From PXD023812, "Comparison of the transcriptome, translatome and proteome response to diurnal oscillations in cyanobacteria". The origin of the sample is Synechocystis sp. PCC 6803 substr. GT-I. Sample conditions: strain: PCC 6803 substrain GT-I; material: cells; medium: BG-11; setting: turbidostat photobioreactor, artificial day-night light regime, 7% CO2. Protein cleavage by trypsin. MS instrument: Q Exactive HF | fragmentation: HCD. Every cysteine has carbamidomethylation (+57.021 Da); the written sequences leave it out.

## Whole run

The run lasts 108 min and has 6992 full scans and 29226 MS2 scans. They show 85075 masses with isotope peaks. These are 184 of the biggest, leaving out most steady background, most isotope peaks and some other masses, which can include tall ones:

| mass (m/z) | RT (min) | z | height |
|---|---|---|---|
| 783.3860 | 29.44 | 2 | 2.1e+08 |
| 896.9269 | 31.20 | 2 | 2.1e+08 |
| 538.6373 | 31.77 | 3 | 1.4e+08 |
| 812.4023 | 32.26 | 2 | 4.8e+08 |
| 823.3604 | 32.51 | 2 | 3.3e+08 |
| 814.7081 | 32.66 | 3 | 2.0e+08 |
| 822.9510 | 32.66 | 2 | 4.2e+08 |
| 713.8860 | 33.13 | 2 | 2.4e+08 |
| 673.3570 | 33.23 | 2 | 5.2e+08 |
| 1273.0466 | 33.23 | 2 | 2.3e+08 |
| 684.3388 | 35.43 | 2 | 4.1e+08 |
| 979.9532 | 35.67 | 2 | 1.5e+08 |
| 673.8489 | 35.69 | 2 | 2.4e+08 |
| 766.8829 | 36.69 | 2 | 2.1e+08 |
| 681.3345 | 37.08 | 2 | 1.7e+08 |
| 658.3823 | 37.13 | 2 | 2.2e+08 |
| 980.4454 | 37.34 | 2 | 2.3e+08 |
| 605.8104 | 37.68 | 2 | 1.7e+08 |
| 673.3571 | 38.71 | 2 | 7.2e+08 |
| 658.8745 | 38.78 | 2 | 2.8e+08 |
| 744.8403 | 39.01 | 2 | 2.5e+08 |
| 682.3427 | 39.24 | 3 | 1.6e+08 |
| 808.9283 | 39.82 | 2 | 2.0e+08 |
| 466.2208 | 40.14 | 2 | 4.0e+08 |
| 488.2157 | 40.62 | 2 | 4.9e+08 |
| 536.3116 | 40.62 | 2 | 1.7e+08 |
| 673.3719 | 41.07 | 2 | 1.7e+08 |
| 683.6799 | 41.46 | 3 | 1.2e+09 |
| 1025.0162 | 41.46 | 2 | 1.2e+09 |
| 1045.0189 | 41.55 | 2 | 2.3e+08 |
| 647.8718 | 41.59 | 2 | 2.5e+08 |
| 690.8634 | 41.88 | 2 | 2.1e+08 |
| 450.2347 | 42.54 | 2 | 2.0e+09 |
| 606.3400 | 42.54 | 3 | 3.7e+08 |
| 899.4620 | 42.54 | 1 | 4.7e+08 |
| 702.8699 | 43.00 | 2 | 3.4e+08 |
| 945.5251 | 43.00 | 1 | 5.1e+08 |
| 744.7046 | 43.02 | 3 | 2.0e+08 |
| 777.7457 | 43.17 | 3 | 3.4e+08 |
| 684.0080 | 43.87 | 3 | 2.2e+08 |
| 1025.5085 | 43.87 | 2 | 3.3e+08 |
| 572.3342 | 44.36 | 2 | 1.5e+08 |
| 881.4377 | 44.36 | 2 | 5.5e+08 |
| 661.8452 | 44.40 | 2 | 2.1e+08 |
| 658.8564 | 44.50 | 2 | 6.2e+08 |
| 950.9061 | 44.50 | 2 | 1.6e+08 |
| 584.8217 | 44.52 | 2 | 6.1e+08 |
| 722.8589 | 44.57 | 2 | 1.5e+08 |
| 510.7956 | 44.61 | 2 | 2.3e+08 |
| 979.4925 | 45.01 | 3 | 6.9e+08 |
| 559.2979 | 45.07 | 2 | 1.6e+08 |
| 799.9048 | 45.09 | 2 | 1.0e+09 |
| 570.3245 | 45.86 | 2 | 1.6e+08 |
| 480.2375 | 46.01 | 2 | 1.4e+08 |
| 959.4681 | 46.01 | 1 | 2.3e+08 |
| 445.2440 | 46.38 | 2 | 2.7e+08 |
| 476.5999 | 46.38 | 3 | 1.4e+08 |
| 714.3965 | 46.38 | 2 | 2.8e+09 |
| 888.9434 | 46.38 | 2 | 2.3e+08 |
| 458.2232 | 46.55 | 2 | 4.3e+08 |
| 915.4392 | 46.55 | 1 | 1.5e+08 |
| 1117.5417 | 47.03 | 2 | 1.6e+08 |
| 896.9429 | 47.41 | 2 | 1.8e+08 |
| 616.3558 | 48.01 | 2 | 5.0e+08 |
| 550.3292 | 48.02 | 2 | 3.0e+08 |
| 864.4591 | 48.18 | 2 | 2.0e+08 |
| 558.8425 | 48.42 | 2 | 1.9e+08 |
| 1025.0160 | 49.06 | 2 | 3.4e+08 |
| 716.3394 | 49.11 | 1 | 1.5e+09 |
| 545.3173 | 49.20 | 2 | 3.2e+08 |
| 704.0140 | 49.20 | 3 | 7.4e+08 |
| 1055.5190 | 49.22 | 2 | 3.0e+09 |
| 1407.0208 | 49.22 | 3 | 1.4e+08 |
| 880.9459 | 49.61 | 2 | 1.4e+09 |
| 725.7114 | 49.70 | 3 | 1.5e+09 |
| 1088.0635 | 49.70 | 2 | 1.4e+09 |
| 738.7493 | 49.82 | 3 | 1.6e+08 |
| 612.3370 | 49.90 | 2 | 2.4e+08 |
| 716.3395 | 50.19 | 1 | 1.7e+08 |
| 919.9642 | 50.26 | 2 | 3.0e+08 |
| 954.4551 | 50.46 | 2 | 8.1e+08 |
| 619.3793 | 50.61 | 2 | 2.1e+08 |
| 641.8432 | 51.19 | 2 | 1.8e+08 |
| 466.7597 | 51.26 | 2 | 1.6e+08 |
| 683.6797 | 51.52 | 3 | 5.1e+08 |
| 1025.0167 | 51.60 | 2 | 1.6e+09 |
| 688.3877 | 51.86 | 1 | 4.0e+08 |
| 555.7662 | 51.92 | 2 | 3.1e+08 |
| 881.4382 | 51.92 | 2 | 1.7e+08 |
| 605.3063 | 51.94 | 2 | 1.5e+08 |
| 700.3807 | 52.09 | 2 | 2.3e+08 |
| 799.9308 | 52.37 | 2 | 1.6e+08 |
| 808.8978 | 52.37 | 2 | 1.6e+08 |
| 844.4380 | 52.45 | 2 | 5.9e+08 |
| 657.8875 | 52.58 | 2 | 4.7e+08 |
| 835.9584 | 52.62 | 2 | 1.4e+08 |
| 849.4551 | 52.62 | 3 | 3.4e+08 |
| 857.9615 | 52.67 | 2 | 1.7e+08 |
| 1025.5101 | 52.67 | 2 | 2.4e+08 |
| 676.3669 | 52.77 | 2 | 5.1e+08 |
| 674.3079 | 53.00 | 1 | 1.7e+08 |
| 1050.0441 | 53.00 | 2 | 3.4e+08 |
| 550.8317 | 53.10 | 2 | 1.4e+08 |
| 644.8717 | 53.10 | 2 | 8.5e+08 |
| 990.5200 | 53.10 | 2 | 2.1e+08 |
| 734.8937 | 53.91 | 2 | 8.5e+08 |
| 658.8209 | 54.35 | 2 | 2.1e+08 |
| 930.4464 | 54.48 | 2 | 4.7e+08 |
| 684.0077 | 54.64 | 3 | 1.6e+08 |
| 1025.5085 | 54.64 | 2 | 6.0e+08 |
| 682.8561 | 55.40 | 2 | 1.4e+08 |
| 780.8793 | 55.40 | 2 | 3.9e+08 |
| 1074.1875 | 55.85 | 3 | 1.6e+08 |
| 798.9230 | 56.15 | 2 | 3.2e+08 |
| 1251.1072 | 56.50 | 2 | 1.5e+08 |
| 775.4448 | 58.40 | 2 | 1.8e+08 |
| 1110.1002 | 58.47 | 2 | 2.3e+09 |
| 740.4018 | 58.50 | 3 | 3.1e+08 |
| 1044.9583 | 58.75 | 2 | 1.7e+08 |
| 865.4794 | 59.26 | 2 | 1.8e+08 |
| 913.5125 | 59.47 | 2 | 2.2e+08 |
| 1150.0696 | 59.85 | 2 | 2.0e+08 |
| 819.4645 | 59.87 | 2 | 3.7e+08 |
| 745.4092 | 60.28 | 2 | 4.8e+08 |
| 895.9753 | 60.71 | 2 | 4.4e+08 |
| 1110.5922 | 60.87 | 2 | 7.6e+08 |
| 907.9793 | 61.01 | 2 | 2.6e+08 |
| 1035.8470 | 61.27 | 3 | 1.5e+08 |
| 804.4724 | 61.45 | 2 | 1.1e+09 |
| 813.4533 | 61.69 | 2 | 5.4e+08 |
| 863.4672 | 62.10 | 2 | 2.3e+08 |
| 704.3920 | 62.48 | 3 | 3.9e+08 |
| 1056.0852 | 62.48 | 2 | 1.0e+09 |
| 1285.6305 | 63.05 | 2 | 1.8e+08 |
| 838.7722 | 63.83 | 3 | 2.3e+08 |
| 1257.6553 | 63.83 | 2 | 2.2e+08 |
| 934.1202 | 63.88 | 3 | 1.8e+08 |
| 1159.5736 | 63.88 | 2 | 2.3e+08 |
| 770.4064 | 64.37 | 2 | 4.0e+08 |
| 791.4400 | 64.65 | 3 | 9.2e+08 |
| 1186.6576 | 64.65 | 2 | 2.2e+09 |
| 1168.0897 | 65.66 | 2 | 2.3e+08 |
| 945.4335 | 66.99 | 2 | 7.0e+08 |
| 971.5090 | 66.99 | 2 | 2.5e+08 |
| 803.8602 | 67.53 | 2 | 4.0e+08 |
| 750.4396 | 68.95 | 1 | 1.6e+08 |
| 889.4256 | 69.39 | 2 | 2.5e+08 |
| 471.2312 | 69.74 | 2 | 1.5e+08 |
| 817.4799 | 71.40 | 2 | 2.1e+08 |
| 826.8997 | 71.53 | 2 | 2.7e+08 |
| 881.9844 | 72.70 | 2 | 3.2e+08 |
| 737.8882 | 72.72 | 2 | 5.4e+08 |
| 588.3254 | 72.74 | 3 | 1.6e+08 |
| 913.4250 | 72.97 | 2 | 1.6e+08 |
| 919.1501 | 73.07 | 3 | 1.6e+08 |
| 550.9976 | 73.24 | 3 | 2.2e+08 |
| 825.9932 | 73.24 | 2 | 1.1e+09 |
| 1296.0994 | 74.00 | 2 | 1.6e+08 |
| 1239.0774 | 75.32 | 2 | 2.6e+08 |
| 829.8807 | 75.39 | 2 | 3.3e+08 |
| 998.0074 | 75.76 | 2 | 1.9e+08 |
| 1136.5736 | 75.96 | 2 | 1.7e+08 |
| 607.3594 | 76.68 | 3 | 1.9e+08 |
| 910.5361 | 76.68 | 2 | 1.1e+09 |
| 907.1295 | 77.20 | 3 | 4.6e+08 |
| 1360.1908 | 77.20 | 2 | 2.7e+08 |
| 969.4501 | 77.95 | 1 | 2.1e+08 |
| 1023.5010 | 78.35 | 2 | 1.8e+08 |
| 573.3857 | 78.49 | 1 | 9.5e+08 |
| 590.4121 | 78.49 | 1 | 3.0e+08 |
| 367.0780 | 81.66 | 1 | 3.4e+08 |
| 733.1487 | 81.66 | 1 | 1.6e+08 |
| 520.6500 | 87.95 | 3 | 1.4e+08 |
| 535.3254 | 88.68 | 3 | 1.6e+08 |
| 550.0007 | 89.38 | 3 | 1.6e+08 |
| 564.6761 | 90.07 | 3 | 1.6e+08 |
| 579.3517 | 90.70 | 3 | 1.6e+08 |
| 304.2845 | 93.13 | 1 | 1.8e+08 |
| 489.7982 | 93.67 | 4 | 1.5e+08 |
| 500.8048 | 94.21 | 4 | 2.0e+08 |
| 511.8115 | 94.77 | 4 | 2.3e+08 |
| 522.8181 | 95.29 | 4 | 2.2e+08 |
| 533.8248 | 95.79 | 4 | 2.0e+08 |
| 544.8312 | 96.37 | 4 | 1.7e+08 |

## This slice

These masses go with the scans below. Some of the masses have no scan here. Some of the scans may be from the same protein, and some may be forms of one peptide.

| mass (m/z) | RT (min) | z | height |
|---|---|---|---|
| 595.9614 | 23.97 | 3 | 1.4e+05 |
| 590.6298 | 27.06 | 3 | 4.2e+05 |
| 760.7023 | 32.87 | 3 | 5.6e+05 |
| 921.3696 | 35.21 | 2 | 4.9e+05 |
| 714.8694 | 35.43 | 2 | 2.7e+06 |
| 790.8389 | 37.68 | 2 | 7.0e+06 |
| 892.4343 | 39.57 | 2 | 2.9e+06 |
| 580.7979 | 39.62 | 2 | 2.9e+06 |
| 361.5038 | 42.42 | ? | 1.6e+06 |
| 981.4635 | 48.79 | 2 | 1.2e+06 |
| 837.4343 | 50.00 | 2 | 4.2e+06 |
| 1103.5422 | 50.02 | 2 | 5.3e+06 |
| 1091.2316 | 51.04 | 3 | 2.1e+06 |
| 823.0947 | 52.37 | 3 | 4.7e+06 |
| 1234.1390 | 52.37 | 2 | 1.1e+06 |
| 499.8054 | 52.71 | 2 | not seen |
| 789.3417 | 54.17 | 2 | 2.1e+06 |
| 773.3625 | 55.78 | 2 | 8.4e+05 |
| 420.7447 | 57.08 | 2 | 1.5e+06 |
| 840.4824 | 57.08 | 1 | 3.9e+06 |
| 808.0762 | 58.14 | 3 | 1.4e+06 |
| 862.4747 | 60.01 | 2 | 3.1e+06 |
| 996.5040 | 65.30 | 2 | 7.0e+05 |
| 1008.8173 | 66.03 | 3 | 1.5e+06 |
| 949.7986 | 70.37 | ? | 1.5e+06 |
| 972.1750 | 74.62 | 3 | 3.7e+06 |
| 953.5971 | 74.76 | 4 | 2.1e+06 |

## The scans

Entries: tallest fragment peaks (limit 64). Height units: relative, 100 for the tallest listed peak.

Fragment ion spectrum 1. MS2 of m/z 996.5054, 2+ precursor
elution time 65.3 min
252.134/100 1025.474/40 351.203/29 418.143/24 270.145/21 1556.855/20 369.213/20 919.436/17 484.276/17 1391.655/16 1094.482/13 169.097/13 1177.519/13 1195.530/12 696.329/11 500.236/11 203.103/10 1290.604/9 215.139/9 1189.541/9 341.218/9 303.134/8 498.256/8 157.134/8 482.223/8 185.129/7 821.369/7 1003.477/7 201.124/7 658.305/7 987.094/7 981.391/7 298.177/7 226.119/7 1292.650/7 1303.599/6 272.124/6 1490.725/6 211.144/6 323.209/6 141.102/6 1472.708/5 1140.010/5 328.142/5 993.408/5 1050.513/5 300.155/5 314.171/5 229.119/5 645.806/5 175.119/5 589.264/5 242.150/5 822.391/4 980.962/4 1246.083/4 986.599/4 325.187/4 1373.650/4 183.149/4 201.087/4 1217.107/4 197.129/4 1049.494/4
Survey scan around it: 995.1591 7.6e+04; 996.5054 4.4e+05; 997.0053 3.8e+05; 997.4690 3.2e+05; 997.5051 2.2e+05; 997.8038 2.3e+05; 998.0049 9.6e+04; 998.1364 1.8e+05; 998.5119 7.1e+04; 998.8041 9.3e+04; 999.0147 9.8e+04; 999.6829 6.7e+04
Explained peaks: y2 = 215.139, y5 = 484.276, b2 = 185.129, b3 = 314.171, b5 = 500.236, b7 = 658.305, b8 = 821.369, b9 = 981.391, b10 = 1094.482, b11 = 1195.530, y2-H2O = 197.129, y3-H2O = 298.177, y4-H2O = 369.213, b5-H2O = 482.223, b11-H2O = 1177.519, b12-H2O = 1290.604, b13-H2O = 1391.655, b14-H2O = 1490.725, a2 = 157.134, PAT-H2O internal = 252.134, PAT internal = 270.145, LEG internal = 300.155
ID: ALEGESAYCLTITVPATVP (very strong, 99%)
Source protein: Ssl1707 protein (ssl1707, P74781)

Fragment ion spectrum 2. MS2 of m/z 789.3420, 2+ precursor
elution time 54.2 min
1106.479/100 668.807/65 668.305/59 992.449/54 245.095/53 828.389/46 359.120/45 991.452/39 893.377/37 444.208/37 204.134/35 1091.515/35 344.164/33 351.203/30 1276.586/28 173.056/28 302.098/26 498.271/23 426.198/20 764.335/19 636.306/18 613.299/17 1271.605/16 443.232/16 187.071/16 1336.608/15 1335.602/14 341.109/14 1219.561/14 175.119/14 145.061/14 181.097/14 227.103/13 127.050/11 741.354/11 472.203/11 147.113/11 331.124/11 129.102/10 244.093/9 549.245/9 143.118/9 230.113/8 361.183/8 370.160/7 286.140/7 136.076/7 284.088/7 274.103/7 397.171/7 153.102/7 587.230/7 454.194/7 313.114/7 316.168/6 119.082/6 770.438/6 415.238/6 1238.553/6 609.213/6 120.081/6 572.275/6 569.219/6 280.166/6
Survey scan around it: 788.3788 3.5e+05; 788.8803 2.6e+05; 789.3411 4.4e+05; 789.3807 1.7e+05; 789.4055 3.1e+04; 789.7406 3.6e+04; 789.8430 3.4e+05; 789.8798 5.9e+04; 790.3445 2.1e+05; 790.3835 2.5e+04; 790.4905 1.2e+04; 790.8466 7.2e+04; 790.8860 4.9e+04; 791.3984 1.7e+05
Explained peaks: y1 = 147.113, y2 = 204.134, y3 = 351.203, y4 = 498.271, y5 = 613.299, y6 = 741.354, y7 = 828.389, y8 = 991.452, y9 = 1106.479, y10 = 1219.561, y11 = 1276.586, b2 = 173.056, b3 = 302.098, b4 = 359.120, b5 = 472.203, b6 = 587.230, y1-H2O = 129.102, b3-H2O = 284.088, b4-H2O = 341.109, b5-H2O = 454.194, b6-H2O = 569.219, a2 = 145.061, a3 = 274.103, a4 = 331.124, a5 = 444.208, GE internal = 187.071, QD internal = 244.093, GID internal = 286.140, F immonium = 120.081, Y immonium = 136.076
ID: N(+0.98)GEGIDYSQDFFGK (very strong, 99%)
Source protein: Asparagine--tRNA ligase (asnS, P52276)

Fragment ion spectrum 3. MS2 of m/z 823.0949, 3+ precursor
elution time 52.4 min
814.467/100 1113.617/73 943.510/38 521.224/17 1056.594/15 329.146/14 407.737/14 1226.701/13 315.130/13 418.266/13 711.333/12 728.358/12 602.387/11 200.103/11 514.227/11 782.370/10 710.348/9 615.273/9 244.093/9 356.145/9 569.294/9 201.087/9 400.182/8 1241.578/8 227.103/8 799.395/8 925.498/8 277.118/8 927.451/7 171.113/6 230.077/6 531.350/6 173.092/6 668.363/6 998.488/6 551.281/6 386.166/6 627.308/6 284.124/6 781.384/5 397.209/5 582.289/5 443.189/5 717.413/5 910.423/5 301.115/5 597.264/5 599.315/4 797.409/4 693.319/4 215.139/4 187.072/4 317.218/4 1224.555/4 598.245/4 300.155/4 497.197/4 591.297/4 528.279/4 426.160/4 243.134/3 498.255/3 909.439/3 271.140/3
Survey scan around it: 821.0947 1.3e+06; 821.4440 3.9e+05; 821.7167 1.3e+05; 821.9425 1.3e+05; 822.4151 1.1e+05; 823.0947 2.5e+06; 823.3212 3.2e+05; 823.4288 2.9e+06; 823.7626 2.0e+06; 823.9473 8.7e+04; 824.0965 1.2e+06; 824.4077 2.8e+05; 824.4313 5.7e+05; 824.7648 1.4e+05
Explained peaks: y3 = 317.218, y4 = 418.266, y5 = 531.350, y6 = 602.387, y7 = 717.413, y8 = 814.467, y8^2 = 407.737, y9 = 943.510, y10 = 1056.594, y11 = 1113.617, y12 = 1226.701, b2 = 201.087, b3 = 329.146, b4 = 400.182, b5 = 514.227, b6 = 615.273, b7 = 728.358, b8 = 799.395, b9 = 927.451, b10 = 998.488, b12 = 1241.578, y9-H2O = 925.498, b5-NH3 = 497.197, b6-H2O = 597.264, b6-NH3 = 598.245, b7-H2O = 710.348, b7-NH3 = 711.333, b8-H2O = 781.384, b8-NH3 = 782.370, b9-H2O = 909.439, b9-NH3 = 910.423, b12-NH3 = 1224.555, a2 = 173.092, LG internal = 171.113, AD internal = 187.072, QA internal = 200.103, TL internal = 215.139, EP internal = 227.103, LE internal = 243.134, DQ internal = 244.093, AQA internal = 271.140, PDA internal = 284.124, GLE internal = 300.155, QAD internal = 315.130, AQAD internal = 386.166, GLEP internal = 397.209, EQAN internal = 443.189, PDALT internal = 498.255, PDALTA internal = 569.294
ID: AEQANTLAQADQLGLEPDALTAVK (very strong, 99%)
Source protein: Slr0708 protein (slr0708, Q55972)

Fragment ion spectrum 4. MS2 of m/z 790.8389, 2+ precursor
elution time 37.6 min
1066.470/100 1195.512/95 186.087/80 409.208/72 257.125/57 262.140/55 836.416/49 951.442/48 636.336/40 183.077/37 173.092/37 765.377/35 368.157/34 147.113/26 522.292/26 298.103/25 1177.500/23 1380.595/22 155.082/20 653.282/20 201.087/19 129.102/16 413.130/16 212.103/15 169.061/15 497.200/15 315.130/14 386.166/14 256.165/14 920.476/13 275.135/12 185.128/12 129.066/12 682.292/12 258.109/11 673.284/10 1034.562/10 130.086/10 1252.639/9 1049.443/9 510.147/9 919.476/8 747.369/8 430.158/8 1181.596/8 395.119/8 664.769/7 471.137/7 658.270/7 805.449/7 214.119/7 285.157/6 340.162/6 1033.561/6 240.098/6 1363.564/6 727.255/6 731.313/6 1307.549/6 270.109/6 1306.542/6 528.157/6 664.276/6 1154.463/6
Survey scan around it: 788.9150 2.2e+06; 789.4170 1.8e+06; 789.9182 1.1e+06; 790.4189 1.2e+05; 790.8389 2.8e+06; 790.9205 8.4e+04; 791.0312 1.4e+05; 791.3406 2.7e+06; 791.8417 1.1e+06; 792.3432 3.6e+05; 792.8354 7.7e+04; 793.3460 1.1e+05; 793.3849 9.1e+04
Explained peaks: y1 = 147.113, y2 = 262.140, y3 = 409.208, y4 = 522.292, y5 = 636.336, y6 = 765.377, y7 = 836.416, y8 = 951.442, y9 = 1066.470, y10 = 1195.512, y12 = 1380.595, b2 = 201.087, b3 = 258.109, b4 = 386.166, y1-H2O = 129.102, y1-NH3 = 130.086, y6-H2O = 747.369, y9-NH3 = 1049.443, y10-H2O = 1177.500, y11-NH3 = 1306.542, y11-H2O^2 = 653.282, y12-NH3 = 1363.564, y12-NH3^2 = 682.292, b2-H2O = 183.077, b3-H2O = 240.098, b4-H2O = 368.157, b5-H2O = 497.200, b7-H2O = 727.255, b11-H2O = 1154.463, a2 = 173.092, AG internal = 129.066, GQ internal = 186.087, AGQ internal = 257.125, GQE internal = 315.130, GQED internal = 430.158, y11-NH3 isotope = 1307.549
ID: EAGQEDDAENLFDK (very strong, 99%)
Source protein: Photosystem I assembly protein Ycf3 (ycf3, P74063)

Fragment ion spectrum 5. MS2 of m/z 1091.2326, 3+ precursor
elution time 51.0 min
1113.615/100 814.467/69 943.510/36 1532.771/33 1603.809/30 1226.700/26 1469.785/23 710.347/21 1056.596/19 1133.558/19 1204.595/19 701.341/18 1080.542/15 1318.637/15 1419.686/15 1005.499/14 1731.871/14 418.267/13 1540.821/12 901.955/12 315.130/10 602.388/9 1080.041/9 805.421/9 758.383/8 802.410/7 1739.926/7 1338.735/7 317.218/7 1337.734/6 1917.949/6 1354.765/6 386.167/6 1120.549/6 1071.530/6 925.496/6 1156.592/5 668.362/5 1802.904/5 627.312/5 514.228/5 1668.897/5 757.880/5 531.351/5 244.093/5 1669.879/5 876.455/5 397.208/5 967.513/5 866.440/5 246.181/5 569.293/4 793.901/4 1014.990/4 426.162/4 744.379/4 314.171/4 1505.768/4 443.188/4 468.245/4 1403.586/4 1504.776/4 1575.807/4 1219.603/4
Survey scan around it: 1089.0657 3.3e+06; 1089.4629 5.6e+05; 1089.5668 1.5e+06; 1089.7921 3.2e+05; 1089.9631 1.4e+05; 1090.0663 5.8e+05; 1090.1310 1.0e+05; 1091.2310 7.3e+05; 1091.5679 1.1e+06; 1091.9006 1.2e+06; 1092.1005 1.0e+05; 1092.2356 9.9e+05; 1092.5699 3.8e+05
Against scan 3, the neutral mass is about 804.41 Da heavier. The peaks in common include scan 3's y4, y5, y6, y8, y9, y10, y11 and y12. Shifted by that mass: scan 3's b2 to 1005.499 (b9 here), b3 to 1133.558 (b10 here), b4 to 1204.595 (b11 here), b5 to 1318.637 (b12 here), b6 to 1419.686 (b13 here).
Explained peaks: y2 = 246.181, y3 = 317.218, y4 = 418.267, y5 = 531.351, y6 = 602.388, y8 = 814.467, y9 = 943.510, y10 = 1056.596, y11 = 1113.615, y12 = 1226.700, y13 = 1354.765, y14 = 1469.785, y15 = 1540.821, y17 = 1739.926, b3 = 314.171, b7 = 805.421, b8 = 876.455, b9 = 1005.499, b10 = 1133.558, b11 = 1204.595, b12 = 1318.637, b13 = 1419.686, b13^2 = 710.347, b14 = 1532.771, b15 = 1603.809, b15^2 = 802.410, b16 = 1731.871, b16^2 = 866.440, b17 = 1802.904, b17^2 = 901.955, b20^2 = 1080.041, y9-H2O = 925.496, y13-NH3 = 1337.734, b4-H2O = 397.208, b5-H2O = 468.245, b13-H2O^2 = 701.341, b14-H2O^2 = 757.880, b14-NH3^2 = 758.383, b15-NH3^2 = 793.901, b19-NH3^2 = 1014.990, b20-NH3^2 = 1071.530, a14 = 1504.776, a15 = 1575.807, DQ internal = 244.093, QAD internal = 315.130, AQAD internal = 386.167, EQAN internal = 443.188, PDALTA internal = 569.293, b20^2 isotope = 1080.542, y13-NH3 isotope = 1338.735, a14 isotope = 1505.768
ID: AELTAYRAEQANTLAQADQLGLEPDALTAVK (very strong, 99%)
Source protein: Slr0708 protein (slr0708, Q55972)

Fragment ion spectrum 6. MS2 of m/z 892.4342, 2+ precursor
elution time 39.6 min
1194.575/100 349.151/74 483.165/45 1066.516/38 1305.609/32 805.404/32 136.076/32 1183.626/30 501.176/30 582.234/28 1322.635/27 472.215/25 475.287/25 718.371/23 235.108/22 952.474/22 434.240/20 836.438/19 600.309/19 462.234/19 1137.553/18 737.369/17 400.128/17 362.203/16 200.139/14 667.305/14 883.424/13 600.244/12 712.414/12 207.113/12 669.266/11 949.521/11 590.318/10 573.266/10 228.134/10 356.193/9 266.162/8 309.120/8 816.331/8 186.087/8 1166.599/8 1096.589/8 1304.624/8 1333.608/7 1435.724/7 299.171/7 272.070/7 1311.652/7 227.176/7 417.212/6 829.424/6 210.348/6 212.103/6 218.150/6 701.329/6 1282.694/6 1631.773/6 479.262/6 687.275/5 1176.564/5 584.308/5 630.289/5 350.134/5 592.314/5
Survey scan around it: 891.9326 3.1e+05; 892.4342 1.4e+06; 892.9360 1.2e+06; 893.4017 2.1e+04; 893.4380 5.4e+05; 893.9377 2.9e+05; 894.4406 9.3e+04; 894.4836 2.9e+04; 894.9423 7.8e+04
Explained peaks: y2 = 218.150, y4 = 362.203, y5 = 475.287, y6 = 590.318, y8 = 718.371, y9 = 805.404, y10 = 952.474, y12 = 1137.553, y14 = 1322.635, y15 = 1435.724, b2 = 235.108, b3 = 349.151, b4 = 462.234, y2-H2O = 200.139, y14-H2O = 1304.624, y14-NH3 = 1305.609, b5-NH3 = 573.266, b6-NH3 = 630.289, b7-NH3 = 701.329, a2 = 207.113, a4 = 434.240, parent-H2O^2 = 883.424, AN internal = 186.087, NL internal = 228.134, ANL internal = 299.171, NLQ internal = 356.193, Y immonium = 136.076
ID: YANLQGANFSGADLGSAK (very strong, 99%)
Source protein: Serine/threonine-protein kinase B (spkB, P74297)

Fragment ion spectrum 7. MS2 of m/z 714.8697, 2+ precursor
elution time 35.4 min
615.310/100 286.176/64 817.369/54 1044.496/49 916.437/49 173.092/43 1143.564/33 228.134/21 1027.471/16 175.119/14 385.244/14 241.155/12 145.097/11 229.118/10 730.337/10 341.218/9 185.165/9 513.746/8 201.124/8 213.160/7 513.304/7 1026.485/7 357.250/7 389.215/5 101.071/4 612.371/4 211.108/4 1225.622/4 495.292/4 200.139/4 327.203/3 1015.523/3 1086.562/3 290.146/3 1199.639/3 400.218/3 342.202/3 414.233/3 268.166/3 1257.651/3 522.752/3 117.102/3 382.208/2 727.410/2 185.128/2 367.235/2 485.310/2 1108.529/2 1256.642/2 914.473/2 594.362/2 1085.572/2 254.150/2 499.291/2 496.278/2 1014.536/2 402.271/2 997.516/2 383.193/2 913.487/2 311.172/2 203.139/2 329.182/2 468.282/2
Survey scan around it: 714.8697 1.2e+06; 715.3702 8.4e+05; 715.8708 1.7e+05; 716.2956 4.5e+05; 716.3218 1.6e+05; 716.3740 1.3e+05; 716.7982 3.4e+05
Explained peaks: y1 = 175.119, y2 = 290.146, y3 = 389.215, y5 = 615.310, y6 = 730.337, y7 = 817.369, y8 = 916.437, y9 = 1044.496, y9^2 = 522.752, y10 = 1143.564, y11 = 1256.642, b2 = 173.092, b3 = 286.176, b4 = 385.244, b5 = 513.304, b6 = 612.371, y9-H2O = 1026.485, y9-NH3 = 1027.471, y9-H2O^2 = 513.746, b3-H2O = 268.166, b4-H2O = 367.235, b5-H2O = 495.292, b5-NH3 = 496.278, b6-H2O = 594.362, a2 = 145.097, a4 = 357.250, a5 = 485.310, AI internal = 185.128, IV-CO internal = 185.165, VQ-CO internal = 200.139, EV-CO internal = 201.124, EV-H2O internal = 211.108, IV internal = 213.160, VQ internal = 228.134, EV internal = 229.118, VQV internal = 327.203, IVQ internal = 341.218, VQVS internal = 414.233, Q immonium = 101.071, y11 isotope = 1257.651
ID: TAIVQVSDPEVDR (very strong, 99%)
Source protein: ATP-dependent zinc metalloprotease FtsH 2 (ftsH2, Q55700)

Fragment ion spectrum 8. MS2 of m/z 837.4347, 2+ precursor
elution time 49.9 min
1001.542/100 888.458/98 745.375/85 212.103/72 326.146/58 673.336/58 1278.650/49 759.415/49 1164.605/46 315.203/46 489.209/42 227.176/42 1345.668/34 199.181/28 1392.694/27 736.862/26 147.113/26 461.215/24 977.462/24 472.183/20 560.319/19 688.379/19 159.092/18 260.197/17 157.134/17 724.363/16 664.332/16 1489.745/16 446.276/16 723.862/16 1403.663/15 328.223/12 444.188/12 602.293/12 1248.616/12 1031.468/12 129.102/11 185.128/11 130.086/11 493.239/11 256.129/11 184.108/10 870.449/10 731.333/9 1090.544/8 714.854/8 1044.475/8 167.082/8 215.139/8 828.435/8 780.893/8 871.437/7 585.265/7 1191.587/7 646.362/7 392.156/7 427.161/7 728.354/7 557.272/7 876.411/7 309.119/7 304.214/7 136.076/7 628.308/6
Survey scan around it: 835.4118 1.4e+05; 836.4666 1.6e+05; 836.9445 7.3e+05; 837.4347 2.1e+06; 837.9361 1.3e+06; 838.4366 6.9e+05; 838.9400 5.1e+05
Explained peaks: y1 = 147.113, y2 = 260.197, y3 = 446.276, y4 = 560.319, y5 = 688.379, y6 = 759.415, y7 = 888.458, y8 = 1001.542, y9 = 1164.605, y10 = 1278.650, y11 = 1392.694, y12 = 1489.745, y12^2 = 745.375, y13^2 = 780.893, b2 = 185.128, b6 = 673.336, y1-H2O = 129.102, y1-NH3 = 130.086, y7-H2O = 870.449, y7-NH3 = 871.437, y12-NH3^2 = 736.862, b5-NH3 = 493.239, a2 = 157.134, parent-H2O^2 = 828.435, PN-CO internal = 184.108, PN internal = 212.103, PNN internal = 326.146, NNY internal = 392.156, PNNY internal = 489.209, PNNYI internal = 602.293, PNNYIE internal = 731.333, Y immonium = 136.076, W immonium = 159.092
ID: LAPNNYIEAQNWLK (very strong, 99%)
Source protein: Photosystem I assembly protein Ycf3 (ycf3, P74063)

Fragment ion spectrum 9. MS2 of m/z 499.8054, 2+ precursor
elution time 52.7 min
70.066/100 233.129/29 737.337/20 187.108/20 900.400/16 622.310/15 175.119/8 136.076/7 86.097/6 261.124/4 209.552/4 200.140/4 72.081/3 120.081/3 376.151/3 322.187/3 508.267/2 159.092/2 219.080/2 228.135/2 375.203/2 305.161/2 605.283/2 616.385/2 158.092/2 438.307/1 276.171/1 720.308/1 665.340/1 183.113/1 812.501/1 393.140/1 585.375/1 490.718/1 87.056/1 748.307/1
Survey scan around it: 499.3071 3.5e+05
Explained peaks: y2 = 187.108, b2 = 228.135, b3 = 375.203, b5 = 616.385, b7 = 812.501, a1 = 87.056, a2 = 200.140, FK internal = 276.171, KLPV internal = 438.307, P immonium = 70.066, V immonium = 72.081, L/I immonium = 86.097, F immonium = 120.081
ID: NLFKLPVPA (very strong, 98%)
Source protein: D-aminoacyl-tRNA deacylase (dtd3, P73335)

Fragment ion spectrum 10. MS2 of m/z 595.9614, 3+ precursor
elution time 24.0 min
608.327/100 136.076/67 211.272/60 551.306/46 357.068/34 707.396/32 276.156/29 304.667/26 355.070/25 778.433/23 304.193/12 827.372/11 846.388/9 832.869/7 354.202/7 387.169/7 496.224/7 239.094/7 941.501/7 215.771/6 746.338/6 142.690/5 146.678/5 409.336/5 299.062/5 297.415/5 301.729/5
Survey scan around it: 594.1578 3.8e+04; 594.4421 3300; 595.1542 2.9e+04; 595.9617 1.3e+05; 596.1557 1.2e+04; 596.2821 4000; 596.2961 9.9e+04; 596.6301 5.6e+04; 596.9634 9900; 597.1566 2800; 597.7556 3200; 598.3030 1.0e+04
Explained peaks: y5 = 551.306, y5^2 = 276.156, y6 = 608.327, y6^2 = 304.667, y7 = 707.396, y7^2 = 354.202, y8 = 778.433, y9 = 941.501, b9-H2O = 827.372, PM(+15.99)AA internal = 387.169, Y immonium = 136.076
ID: VPM(+15.99)AASQGSYAVGPAHAR (strong, 90%)
Source protein: Slr0708 protein (slr0708, Q55972)

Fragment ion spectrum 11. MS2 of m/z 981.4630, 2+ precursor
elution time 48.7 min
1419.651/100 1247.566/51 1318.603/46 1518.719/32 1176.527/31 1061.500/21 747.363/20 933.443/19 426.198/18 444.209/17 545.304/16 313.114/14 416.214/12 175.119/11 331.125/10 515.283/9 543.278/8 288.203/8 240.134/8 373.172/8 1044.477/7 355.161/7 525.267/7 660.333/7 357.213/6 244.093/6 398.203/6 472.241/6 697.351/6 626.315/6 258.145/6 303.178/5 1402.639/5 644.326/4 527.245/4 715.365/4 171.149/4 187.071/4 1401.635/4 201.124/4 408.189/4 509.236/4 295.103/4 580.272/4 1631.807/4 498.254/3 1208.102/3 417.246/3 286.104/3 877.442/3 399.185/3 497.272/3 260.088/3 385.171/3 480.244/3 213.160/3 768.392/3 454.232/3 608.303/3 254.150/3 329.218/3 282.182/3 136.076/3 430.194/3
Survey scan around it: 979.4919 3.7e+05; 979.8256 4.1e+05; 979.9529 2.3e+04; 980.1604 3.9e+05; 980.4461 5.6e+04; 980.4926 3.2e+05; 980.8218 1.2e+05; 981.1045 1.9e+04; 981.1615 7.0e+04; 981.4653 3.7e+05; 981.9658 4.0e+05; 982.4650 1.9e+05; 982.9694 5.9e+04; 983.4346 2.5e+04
Explained peaks: y1 = 175.119, y2 = 288.203, y3 = 417.246, y4 = 545.304, y5 = 660.333, y6 = 747.363, y7 = 933.443, y8 = 1061.500, y9 = 1176.527, y10 = 1247.566, y11 = 1318.603, y12 = 1419.651, y13 = 1518.719, y14 = 1631.807, b2 = 187.071, b3 = 244.093, b4 = 331.125, b5 = 444.209, b6 = 543.278, b7 = 644.326, b8 = 715.365, y8-NH3 = 1044.477, y12-H2O = 1401.635, b4-H2O = 313.114, b5-H2O = 426.198, b6-H2O = 525.267, b7-H2O = 626.315, b8-H2O = 697.351, b9-H2O = 768.392, a5 = 416.214, a6 = 515.283, SL internal = 201.124, LV internal = 213.160, GSL-H2O internal = 240.134, GSL internal = 258.145, DGS internal = 260.088, GSLV internal = 357.213, DGSL internal = 373.172, y12-H2O isotope = 1402.639
ID: ADGSLVTAADQWSDQELR (very strong, 99%)
Source protein: Monophosphatase (sll1329, P74542)

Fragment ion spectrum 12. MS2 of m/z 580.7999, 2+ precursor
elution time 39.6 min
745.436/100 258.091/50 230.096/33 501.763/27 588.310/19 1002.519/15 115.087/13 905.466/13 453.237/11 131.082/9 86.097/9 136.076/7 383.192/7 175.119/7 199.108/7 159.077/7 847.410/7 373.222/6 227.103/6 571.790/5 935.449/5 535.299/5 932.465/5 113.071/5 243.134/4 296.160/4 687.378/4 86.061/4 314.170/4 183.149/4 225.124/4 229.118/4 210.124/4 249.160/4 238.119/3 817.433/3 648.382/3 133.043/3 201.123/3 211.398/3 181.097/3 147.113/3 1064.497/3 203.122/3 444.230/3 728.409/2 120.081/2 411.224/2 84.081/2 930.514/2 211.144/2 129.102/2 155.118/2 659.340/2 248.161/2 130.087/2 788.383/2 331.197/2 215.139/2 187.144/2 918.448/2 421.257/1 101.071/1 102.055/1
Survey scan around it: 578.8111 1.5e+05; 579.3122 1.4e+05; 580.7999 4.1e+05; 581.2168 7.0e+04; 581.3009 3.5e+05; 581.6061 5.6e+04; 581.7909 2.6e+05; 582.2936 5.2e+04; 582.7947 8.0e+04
Explained peaks: y1 = 175.119, y3 = 421.257, y4 = 535.299, y5 = 648.382, y6 = 745.436, y6^2 = 373.222, y7 = 905.466, y7^2 = 453.237, y8 = 1002.519, y8^2 = 501.763, b2 = 159.077, y6-NH3 = 728.409, b3-H2O = 238.119, a2 = 131.082, parent-H2O^2 = 571.790, TP-H2O internal = 181.097, PI-CO internal = 183.149, TP internal = 199.108, PI internal = 211.144, PC-CO internal = 230.096, PC internal = 258.091, L/I immonium = 86.097, F immonium = 120.081, C(cam) immonium = 133.043
ID: GTPCPINFVR (very strong, 99%)
Source protein: Ssl1707 protein (ssl1707, P74781)

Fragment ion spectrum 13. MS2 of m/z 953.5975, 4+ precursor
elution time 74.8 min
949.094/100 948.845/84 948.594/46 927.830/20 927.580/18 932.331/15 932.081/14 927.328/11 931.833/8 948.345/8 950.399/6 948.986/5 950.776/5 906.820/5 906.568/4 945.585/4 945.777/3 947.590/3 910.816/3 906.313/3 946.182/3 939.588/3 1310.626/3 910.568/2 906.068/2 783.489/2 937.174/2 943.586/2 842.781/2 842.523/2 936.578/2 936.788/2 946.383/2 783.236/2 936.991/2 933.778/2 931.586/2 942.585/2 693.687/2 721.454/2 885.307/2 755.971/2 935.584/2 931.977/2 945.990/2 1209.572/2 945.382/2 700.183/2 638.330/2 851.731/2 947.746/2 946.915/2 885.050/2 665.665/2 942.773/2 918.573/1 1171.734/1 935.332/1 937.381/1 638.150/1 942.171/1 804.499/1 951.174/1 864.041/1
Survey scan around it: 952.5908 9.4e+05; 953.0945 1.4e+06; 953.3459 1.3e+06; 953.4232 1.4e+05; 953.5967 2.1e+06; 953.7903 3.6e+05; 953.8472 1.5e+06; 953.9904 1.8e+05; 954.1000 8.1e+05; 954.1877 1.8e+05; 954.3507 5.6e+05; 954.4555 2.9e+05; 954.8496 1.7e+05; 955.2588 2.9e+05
Explained peaks: nothing assigned
ID: no peptide assigned

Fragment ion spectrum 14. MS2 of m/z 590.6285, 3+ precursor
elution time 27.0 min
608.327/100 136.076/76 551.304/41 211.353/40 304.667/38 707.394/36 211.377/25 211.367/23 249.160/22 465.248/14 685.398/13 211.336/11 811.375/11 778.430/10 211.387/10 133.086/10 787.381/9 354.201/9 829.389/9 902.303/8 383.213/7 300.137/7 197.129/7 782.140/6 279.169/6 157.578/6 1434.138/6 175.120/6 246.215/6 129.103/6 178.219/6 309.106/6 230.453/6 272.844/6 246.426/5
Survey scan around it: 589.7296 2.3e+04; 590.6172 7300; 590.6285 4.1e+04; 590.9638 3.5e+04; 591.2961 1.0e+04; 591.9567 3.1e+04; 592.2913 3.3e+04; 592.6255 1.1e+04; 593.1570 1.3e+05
Against scan 10, the neutral mass is about 16.00 Da lighter. Shared peaks include that scan's y5, y6, y6^2, y7, y7^2 and y8.
Explained peaks: y1 = 175.120, y3 = 383.213, y5 = 551.304, y6 = 608.327, y6^2 = 304.667, y7 = 707.394, y7^2 = 354.201, y8 = 778.430, y16^2 = 787.381, b2 = 197.129, b9 = 829.389, b9-H2O = 811.375, PMA internal = 300.137, Y immonium = 136.076
ID: VPMAASQGSYAVGPAHAR (strong, 90%)
Source protein: Slr0708 protein (slr0708, Q55972)

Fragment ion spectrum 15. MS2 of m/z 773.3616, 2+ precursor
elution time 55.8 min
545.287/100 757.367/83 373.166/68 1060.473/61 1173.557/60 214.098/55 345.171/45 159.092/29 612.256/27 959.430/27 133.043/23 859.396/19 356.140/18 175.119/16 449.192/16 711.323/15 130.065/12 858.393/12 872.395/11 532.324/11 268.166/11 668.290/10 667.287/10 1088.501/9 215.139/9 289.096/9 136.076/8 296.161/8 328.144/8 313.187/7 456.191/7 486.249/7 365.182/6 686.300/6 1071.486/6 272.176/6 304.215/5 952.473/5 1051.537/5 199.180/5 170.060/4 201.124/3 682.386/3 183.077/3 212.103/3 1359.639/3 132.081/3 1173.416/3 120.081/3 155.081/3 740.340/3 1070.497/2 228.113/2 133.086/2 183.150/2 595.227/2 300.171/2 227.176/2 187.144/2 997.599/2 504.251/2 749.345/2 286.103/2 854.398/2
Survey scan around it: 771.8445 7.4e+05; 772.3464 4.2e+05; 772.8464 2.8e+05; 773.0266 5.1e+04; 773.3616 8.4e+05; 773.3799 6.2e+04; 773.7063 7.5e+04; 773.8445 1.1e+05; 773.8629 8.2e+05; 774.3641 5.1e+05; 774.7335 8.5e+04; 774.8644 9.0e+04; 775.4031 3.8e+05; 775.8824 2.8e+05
Explained peaks: y1 = 175.119, y4 = 545.287, y6 = 757.367, y7 = 872.395, y8 = 959.430, y9 = 1060.473, y10 = 1173.557, y11 = 1359.639, b2 = 373.166, b3 = 486.249, y6-NH3 = 740.340, a2 = 345.171, IT-CO internal = 187.144, IT internal = 215.139, WI-CO internal = 272.176, WI internal = 300.171, C(cam) immonium = 133.043, W immonium = 159.092
ID: WWITSDPDPLCR (very strong, 99%)
Source protein: Slr0065 protein (slr0065, Q55157)

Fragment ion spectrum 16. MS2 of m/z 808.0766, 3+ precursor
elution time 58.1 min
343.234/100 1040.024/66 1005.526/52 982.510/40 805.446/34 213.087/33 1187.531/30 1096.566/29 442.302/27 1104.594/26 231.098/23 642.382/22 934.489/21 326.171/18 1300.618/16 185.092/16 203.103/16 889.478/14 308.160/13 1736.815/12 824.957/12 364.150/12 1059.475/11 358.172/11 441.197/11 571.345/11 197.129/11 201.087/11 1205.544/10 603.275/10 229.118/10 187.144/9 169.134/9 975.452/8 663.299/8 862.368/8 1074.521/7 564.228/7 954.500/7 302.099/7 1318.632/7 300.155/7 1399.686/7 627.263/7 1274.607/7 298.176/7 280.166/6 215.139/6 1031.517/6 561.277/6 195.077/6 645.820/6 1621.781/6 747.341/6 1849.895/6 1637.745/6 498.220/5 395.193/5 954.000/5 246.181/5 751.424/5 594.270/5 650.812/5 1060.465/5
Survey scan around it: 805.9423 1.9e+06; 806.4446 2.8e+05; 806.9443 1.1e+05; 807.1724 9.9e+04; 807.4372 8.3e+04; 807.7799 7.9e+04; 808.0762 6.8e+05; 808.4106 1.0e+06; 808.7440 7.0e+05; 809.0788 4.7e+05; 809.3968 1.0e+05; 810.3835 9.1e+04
Explained peaks: y2 = 246.181, y3 = 343.234, y4 = 442.302, y5 = 571.345, y6 = 642.382, y7 = 805.446, y8 = 934.489, y9 = 1005.526, y10 = 1104.594, y13^2 = 751.424, y14^2 = 824.957, y15^2 = 889.478, y16^2 = 954.000, y17^2 = 982.510, y18^2 = 1040.024, y19^2 = 1096.566, b2 = 231.098, b10 = 1205.544, b10^2 = 603.275, b11 = 1318.632, y18-NH3^2 = 1031.517, b2-H2O = 213.087, b3-H2O = 326.171, b4-H2O = 441.197, b5-H2O = 498.220, b6-H2O = 627.263, b9-H2O = 1059.475, b9-NH3 = 1060.465, b10-H2O = 1187.531, b10-H2O^2 = 594.270, b11-H2O = 1300.618, b11-H2O^2 = 650.812, b12-H2O = 1399.686, a2 = 203.103, VP-CO internal = 169.134, TI-CO internal = 187.144, VP internal = 197.129, AE internal = 201.087, TI internal = 215.139, ID internal = 229.118, VAE internal = 300.155, DGE internal = 302.099, AEY internal = 364.150, EFRQ internal = 561.277, y16^2 isotope = 954.500
ID: ETIDGEEFRQIVAEYAEVPVK (very strong, 99%)
Source protein: ATP-dependent zinc metalloprotease FtsH 2 (ftsH2, Q55700)

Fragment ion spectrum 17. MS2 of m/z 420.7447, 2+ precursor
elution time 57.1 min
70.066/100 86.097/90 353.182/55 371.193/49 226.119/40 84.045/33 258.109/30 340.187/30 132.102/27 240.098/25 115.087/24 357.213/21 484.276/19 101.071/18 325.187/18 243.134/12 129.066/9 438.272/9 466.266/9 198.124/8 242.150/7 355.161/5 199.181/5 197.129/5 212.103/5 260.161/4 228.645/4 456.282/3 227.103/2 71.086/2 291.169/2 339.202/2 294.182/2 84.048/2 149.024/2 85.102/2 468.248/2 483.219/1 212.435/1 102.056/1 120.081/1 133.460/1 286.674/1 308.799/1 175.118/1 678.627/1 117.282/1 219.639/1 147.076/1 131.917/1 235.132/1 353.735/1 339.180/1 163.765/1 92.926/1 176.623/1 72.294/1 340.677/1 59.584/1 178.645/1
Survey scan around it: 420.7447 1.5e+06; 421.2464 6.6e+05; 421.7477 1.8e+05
Explained peaks: y1 = 132.102, y2 = 260.161, y3 = 357.213, b2 = 258.109, b3 = 371.193, b4 = 484.276, y2-H2O = 242.150, y2-NH3 = 243.134, y3-H2O = 339.202, y3-NH3 = 340.187, b2-H2O = 240.098, b3-H2O = 353.182, b4-H2O = 466.266, a1 = 102.056, a4 = 456.282, PQ-CO internal = 198.124, PQ internal = 226.119, P immonium = 70.066, E-H2O immonium = 84.045, L/I immonium = 86.097, Q immonium = 101.071
ID: EQLIPQL (very strong, 98%)
Source protein: ATP-dependent zinc metalloprotease FtsH 2 (ftsH2, Q55700)

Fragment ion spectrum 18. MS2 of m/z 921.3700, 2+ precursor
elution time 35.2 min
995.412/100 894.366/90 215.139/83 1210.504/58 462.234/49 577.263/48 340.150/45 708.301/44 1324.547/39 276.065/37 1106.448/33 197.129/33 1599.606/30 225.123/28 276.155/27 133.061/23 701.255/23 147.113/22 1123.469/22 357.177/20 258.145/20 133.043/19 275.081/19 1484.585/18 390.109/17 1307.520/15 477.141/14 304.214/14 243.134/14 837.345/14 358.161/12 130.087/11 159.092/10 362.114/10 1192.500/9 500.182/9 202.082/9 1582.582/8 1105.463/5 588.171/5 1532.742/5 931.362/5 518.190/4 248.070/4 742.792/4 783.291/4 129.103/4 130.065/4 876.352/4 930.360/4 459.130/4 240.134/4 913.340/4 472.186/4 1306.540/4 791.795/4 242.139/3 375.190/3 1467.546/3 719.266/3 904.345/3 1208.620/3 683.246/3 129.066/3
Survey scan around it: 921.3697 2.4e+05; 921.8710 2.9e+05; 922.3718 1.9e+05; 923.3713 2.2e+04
Explained peaks: y1 = 147.113, y2 = 276.155, y3 = 462.234, y4 = 577.263, y5 = 708.301, y6 = 837.345, y7 = 894.366, y8 = 995.412, y9 = 1123.469, y10 = 1210.504, y11 = 1324.547, y12 = 1484.585, y12^2 = 742.792, y13 = 1599.606, b2 = 243.134, b3 = 358.161, b4 = 518.190, b6 = 719.266, y1-H2O = 129.103, y1-NH3 = 130.087, y2-H2O = 258.145, y7-H2O = 876.352, y9-H2O = 1105.463, y9-NH3 = 1106.448, y10-H2O = 1192.500, y11-H2O = 1306.540, y11-NH3 = 1307.520, y12-NH3 = 1467.546, y13-NH3 = 1582.582, y13-NH3^2 = 791.795, b2-H2O = 225.123, b3-H2O = 340.150, b4-H2O = 500.182, b6-H2O = 701.255, b8-H2O = 930.360, a2 = 215.139, NS internal = 202.082, DC-CO internal = 248.070, CN internal = 275.081, DC internal = 276.065, CNS internal = 362.114, DCN internal = 390.109, DCNS internal = 477.141, C(cam) immonium = 133.043, W immonium = 159.092, b8-H2O isotope = 931.362
ID: EIDCNSQTGEMDWEK (very strong, 99%)
Source protein: Serine/threonine-protein kinase B (spkB, P74297)

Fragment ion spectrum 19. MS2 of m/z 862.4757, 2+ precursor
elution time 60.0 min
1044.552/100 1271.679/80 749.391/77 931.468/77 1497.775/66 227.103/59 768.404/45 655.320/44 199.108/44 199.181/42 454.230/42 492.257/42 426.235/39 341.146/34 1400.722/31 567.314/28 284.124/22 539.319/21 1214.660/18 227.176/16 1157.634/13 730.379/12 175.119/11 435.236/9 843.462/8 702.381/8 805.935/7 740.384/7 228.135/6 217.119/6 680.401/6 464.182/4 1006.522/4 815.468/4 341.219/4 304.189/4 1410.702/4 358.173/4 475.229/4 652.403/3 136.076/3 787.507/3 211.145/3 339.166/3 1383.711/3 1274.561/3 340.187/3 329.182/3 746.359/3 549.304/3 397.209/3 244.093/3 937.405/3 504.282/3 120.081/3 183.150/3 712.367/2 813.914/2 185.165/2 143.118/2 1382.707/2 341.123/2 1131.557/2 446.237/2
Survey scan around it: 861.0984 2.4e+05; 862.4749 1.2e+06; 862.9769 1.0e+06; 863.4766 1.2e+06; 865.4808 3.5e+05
Explained peaks: y1 = 175.119, y3 = 435.236, y4 = 492.257, y5 = 655.320, y6 = 768.404, y7 = 931.468, y8 = 1044.552, y9 = 1157.634, y10 = 1214.660, y11 = 1271.679, y12 = 1400.722, y13 = 1497.775, y13^2 = 749.391, y14^2 = 805.935, b2 = 227.176, b6 = 567.314, b7 = 680.401, y4-NH3 = 475.229, y12-H2O = 1382.707, y13-H2O^2 = 740.384, b6-H2O = 549.304, a2 = 199.181, a6 = 539.319, a7 = 652.403, LP-CO internal = 183.150, PE-CO internal = 199.108, LP internal = 211.145, PE internal = 227.103, GGI internal = 228.135, EGG internal = 244.093, PEG internal = 284.124, LPE internal = 340.187, PEGG internal = 341.146, GGIL internal = 341.219, LPEG internal = 397.209, PEGGI internal = 454.230, Y immonium = 136.076
ID: ILPEGGILYLYGPYR (very strong, 99%)
Source protein: Slr0065 protein (slr0065, Q55157)

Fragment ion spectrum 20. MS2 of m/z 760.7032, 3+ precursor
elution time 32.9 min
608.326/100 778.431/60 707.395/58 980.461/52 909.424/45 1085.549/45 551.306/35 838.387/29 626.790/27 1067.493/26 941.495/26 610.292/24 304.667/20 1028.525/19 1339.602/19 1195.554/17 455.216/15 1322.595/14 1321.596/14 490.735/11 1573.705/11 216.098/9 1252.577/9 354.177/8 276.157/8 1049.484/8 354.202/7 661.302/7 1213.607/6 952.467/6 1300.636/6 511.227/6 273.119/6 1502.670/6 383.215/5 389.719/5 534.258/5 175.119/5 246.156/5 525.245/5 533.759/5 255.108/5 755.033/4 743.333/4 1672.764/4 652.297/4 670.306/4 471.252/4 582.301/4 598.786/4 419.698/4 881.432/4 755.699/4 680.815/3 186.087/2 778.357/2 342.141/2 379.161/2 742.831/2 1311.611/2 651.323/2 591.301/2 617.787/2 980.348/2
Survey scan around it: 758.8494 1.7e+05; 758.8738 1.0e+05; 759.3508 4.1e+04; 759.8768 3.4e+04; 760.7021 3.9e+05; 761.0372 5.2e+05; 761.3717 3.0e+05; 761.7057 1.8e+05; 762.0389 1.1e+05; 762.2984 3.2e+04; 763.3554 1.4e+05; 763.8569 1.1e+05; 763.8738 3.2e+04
Compared with scan 14, the neutral mass is about 510.22 Da heavier. Recurring here: scan 14's y1, y3, y5, y6, y6^2, y7, y7^2 and y8. Moved by the same mass: that scan's b9 to 1339.602 (b14 here).
Explained peaks: y1 = 175.119, y2 = 246.156, y3 = 383.215, y5 = 551.306, y5^2 = 276.157, y6 = 608.326, y6^2 = 304.667, y7 = 707.395, y7^2 = 354.202, y8 = 778.431, y8^2 = 389.719, y9 = 941.495, y9^2 = 471.252, y10 = 1028.525, y11 = 1085.549, y12 = 1213.607, y13 = 1300.636, b5 = 511.227, b6 = 610.292, b7^2 = 354.177, b8 = 838.387, b8^2 = 419.698, b9 = 909.424, b9^2 = 455.216, b10 = 980.461, b10^2 = 490.735, b11 = 1067.493, b12 = 1195.554, b13 = 1252.577, b13^2 = 626.790, b14 = 1339.602, b14^2 = 670.306, b15 = 1502.670, b16 = 1573.705, b17 = 1672.764, y6-NH3 = 591.301, b11-H2O = 1049.484, b11-H2O^2 = 525.245, b13-H2O^2 = 617.787, b14-H2O = 1321.596, b14-H2O^2 = 661.302, b15-H2O^2 = 742.831, b16-H2O^2 = 778.357, a6 = 582.301, a9 = 881.432, a10 = 952.467, a14 = 1311.611, parent-NH3^3 = 755.033, QG internal = 186.087, SQ internal = 216.098, SQG-H2O internal = 255.108, SQG internal = 273.119, GSYA internal = 379.161, b14-H2O isotope = 1322.595
ID: (-17.03)-QDGARVPMAASQGSYAVGPAHAR (very strong, 99%)
Source protein: Slr0708 protein (slr0708, Q55972)

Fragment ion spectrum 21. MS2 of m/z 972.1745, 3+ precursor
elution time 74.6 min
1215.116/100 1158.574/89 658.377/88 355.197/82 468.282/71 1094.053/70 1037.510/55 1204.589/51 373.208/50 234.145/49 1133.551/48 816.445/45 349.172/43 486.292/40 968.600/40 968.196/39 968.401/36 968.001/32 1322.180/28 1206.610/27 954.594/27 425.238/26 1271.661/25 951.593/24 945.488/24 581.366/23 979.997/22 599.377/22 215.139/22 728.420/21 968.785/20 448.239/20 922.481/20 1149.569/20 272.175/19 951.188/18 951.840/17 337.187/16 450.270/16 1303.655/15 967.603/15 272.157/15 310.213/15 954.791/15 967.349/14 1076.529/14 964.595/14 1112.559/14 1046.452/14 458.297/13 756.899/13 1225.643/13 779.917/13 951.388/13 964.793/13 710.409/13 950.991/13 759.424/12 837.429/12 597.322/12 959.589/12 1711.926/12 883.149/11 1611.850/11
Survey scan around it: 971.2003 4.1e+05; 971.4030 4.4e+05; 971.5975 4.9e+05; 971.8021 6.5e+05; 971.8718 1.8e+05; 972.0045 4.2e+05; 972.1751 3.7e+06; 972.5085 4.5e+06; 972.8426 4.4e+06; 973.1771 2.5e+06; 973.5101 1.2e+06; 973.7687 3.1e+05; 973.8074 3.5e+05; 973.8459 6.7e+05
Explained peaks: y2 = 234.145, y3 = 349.172, y4 = 448.239, y6 = 658.377, y7 = 759.424, y8 = 816.445, y9 = 945.488, y10 = 1076.529, y11 = 1133.551, y12 = 1204.589, y13 = 1303.655, y15^2 = 779.917, y16^2 = 837.429, y18^2 = 922.481, y19^2 = 979.997, y20^2 = 1037.510, y21^2 = 1094.053, y22^2 = 1158.574, y23^2 = 1215.116, y24^2 = 1271.661, y25^2 = 1322.180, b3 = 272.157, b4 = 373.208, b5 = 486.292, b6 = 599.377, b7 = 728.420, b14^2 = 756.899, b15 = 1611.850, y22-H2O^2 = 1149.569, y23-NH3^2 = 1206.610, b4-H2O = 355.197, b5-H2O = 468.282, b6-H2O = 581.366, b7-H2O = 710.409, a5 = 458.297, IT internal = 215.139, PLV internal = 310.213, PLVD internal = 425.238
ID: SAITLLEIDDAVDRVVAGMEGTPLVDSK (very strong, 99%)
Source protein: ATP-dependent zinc metalloprotease FtsH 2 (ftsH2, Q55700)

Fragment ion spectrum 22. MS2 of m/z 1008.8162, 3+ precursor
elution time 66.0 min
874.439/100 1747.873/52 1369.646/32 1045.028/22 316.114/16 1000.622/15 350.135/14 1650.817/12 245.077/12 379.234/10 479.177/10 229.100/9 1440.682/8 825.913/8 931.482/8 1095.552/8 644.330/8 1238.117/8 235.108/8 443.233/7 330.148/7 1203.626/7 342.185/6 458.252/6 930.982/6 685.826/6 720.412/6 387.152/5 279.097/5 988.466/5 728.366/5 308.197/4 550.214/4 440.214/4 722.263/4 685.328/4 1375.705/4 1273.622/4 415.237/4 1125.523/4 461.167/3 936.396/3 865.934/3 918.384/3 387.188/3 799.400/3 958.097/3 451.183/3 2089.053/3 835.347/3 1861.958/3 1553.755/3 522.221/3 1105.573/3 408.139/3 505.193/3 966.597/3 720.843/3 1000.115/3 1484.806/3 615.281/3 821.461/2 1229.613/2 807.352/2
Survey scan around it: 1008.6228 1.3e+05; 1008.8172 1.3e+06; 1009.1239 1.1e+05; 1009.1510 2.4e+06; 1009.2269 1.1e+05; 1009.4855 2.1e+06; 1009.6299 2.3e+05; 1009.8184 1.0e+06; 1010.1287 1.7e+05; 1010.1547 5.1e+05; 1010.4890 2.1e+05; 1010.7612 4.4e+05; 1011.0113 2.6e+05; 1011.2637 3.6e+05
Explained peaks: y3 = 458.252, y4 = 644.330, y5^2 = 387.188, y7 = 988.466, y8 = 1125.523, y10 = 1369.646, y10^2 = 685.328, y11 = 1440.682, y11^2 = 720.843, y12 = 1553.755, y13 = 1650.817, y13^2 = 825.913, y14 = 1747.873, y14^2 = 874.439, y15^2 = 930.982, y17 = 2089.053, y17^2 = 1045.028, y18^2 = 1095.552, y21^2 = 1238.117, b2 = 235.108, b3 = 350.135, b4 = 479.177, b5 = 550.214, b7 = 722.263, b8 = 835.347, b9 = 936.396, y14-NH3^2 = 865.934, y21-NH3^2 = 1229.613, b4-H2O = 461.167, b9-H2O = 918.384, a4 = 451.183, a5 = 522.221, a8 = 807.352, PM internal = 229.100, DE internal = 245.077, YD internal = 279.097, LPP internal = 308.197, DEA internal = 316.114, TPM internal = 330.148, PML internal = 342.185, PPLA internal = 379.234, YDE internal = 408.139, ITPM internal = 443.233, y10^2 isotope = 685.826, y15^2 isotope = 931.482
ID: AYDEAN(+0.98)GITPMLPPLAPFHSQEWPWR (strong, 95%)
Source protein: Slr0708 protein (slr0708, Q55972)

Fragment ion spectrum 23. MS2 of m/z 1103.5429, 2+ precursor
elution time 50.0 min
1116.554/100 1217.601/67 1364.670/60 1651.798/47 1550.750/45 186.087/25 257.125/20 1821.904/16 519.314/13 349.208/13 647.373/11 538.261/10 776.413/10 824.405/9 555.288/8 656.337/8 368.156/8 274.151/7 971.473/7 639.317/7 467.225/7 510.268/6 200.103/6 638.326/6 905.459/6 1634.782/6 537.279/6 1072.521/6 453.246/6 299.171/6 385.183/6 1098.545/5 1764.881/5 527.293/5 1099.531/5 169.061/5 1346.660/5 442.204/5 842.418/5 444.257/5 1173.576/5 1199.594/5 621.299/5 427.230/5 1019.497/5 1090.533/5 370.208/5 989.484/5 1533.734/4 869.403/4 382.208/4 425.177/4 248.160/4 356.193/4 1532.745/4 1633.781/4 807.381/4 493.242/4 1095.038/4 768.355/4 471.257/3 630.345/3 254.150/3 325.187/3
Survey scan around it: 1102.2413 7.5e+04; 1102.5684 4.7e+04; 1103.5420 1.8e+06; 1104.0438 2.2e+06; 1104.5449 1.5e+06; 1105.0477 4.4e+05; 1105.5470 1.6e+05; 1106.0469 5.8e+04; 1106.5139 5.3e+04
Explained peaks: y2 = 248.160, y3 = 349.208, y5 = 519.314, y6 = 647.373, y7 = 776.413, y8 = 905.459, y9 = 1019.497, y10 = 1116.554, y11 = 1217.601, y12 = 1364.670, y13 = 1550.750, y14 = 1651.798, y15 = 1764.881, y16 = 1821.904, b2 = 186.087, b3 = 257.125, b4 = 385.183, b5 = 442.204, b6 = 555.288, b7 = 656.337, b8 = 842.418, b9 = 989.484, b10 = 1090.533, y6-NH3 = 630.345, y10-H2O = 1098.545, y10-NH3 = 1099.531, y11-H2O = 1199.594, y12-H2O = 1346.660, y13-H2O = 1532.745, y13-NH3 = 1533.734, y14-H2O = 1633.781, y14-NH3 = 1634.782, b2-NH3 = 169.061, b4-NH3 = 368.156, b5-NH3 = 425.177, b6-H2O = 537.279, b6-NH3 = 538.261, b7-H2O = 638.326, b8-H2O = 824.405, b9-H2O = 971.473, b10-H2O = 1072.521, a6 = 527.293, parent-NH3^2 = 1095.038, QA internal = 200.103, QGL internal = 299.171, AQGL internal = 370.208
ID: GQAQGLTWFTPNEEQGLTTK (very strong, 99%)
Source protein: ATP-dependent zinc metalloprotease FtsH 2 (ftsH2, Q55700)

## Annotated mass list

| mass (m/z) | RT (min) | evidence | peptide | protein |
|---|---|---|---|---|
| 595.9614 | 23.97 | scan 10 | VPM(+15.99)AASQGSYAVGPAHAR | Slr0708 protein (Q55972) |
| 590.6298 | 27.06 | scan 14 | VPMAASQGSYAVGPAHAR | Slr0708 protein (Q55972) |
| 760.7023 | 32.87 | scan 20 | (-17.03)-QDGARVPMAASQGSYAVGPAHAR | Slr0708 protein (Q55972) |
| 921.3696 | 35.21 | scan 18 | EIDCNSQTGEMDWEK | spkB |
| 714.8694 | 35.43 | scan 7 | TAIVQVSDPEVDR | ftsH2 |
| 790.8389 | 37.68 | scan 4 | EAGQEDDAENLFDK | ycf3 |
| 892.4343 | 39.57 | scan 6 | YANLQGANFSGADLGSAK | spkB |
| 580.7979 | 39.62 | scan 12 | GTPCPINFVR | Ssl1707 protein (P74781) |
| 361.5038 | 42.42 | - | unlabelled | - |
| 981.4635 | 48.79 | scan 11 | ADGSLVTAADQWSDQELR | Monophosphatase (P74542) |
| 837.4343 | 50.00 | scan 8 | LAPNNYIEAQNWLK | ycf3 |
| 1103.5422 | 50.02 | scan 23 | GQAQGLTWFTPNEEQGLTTK | ftsH2 |
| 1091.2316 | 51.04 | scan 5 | AELTAYRAEQANTLAQADQLGLEPDALTAVK | Slr0708 protein (Q55972) |
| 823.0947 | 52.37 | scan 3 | AEQANTLAQADQLGLEPDALTAVK | Slr0708 protein (Q55972) |
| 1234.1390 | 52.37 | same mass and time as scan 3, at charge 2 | AEQANTLAQADQLGLEPDALTAVK | Slr0708 protein (Q55972) |
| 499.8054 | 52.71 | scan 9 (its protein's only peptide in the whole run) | NLFKLPVPA | dtd3 (rests on one peptide) |
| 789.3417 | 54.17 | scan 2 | N(+0.98)GEGIDYSQDFFGK | asnS |
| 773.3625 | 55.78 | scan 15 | WWITSDPDPLCR | Slr0065 protein (Q55157) |
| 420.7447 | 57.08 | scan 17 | EQLIPQL | ftsH2 |
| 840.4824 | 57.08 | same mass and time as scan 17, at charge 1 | EQLIPQL | ftsH2 |
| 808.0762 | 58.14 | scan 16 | ETIDGEEFRQIVAEYAEVPVK | ftsH2 |
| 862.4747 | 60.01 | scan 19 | ILPEGGILYLYGPYR | Slr0065 protein (Q55157) |
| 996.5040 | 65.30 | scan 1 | ALEGESAYCLTITVPATVP | Ssl1707 protein (P74781) |
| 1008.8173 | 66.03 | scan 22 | AYDEAN(+0.98)GITPMLPPLAPFHSQEWPWR | Slr0708 protein (Q55972) |
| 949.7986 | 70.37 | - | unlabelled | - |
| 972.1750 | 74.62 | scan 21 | SAITLLEIDDAVDRVVAGMEGTPLVDSK | ftsH2 |
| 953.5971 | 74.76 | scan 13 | unlabelled | - |

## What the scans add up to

- Scans 1 and 12: 2 peptides of Ssl1707 protein (ssl1707, P74781). These scans cover residues 14-23 and 66-84 of its 84 residues.
- Scans 3, 5, 10, 14, 20 and 22: 5 peptides of Slr0708 protein (slr0708, Q55972). These scans cover residues 147-177, 333-355 and 358-383 of its 402 residues.
- Scans 4 and 8: 2 peptides of Photosystem I assembly protein Ycf3 (ycf3, P74063). These scans cover residues 125-138 and 149-162 of its 173 residues.
- Scans 6 and 18: 2 peptides of Serine/threonine-protein kinase B (spkB, P74297). These scans cover residues 248-262 and 533-550 of its 574 residues.
- Scans 7, 16, 17, 21 and 23: 5 peptides of ATP-dependent zinc metalloprotease FtsH 2 (ftsH2, Q55700). These scans cover residues 68-80, 398-425, 459-478 and 600-627 of its 627 residues.
- Scans 15 and 19: 2 peptides of Slr0065 protein (slr0065, Q55157). These scans cover residues 54-65 and 131-145 of its 212 residues.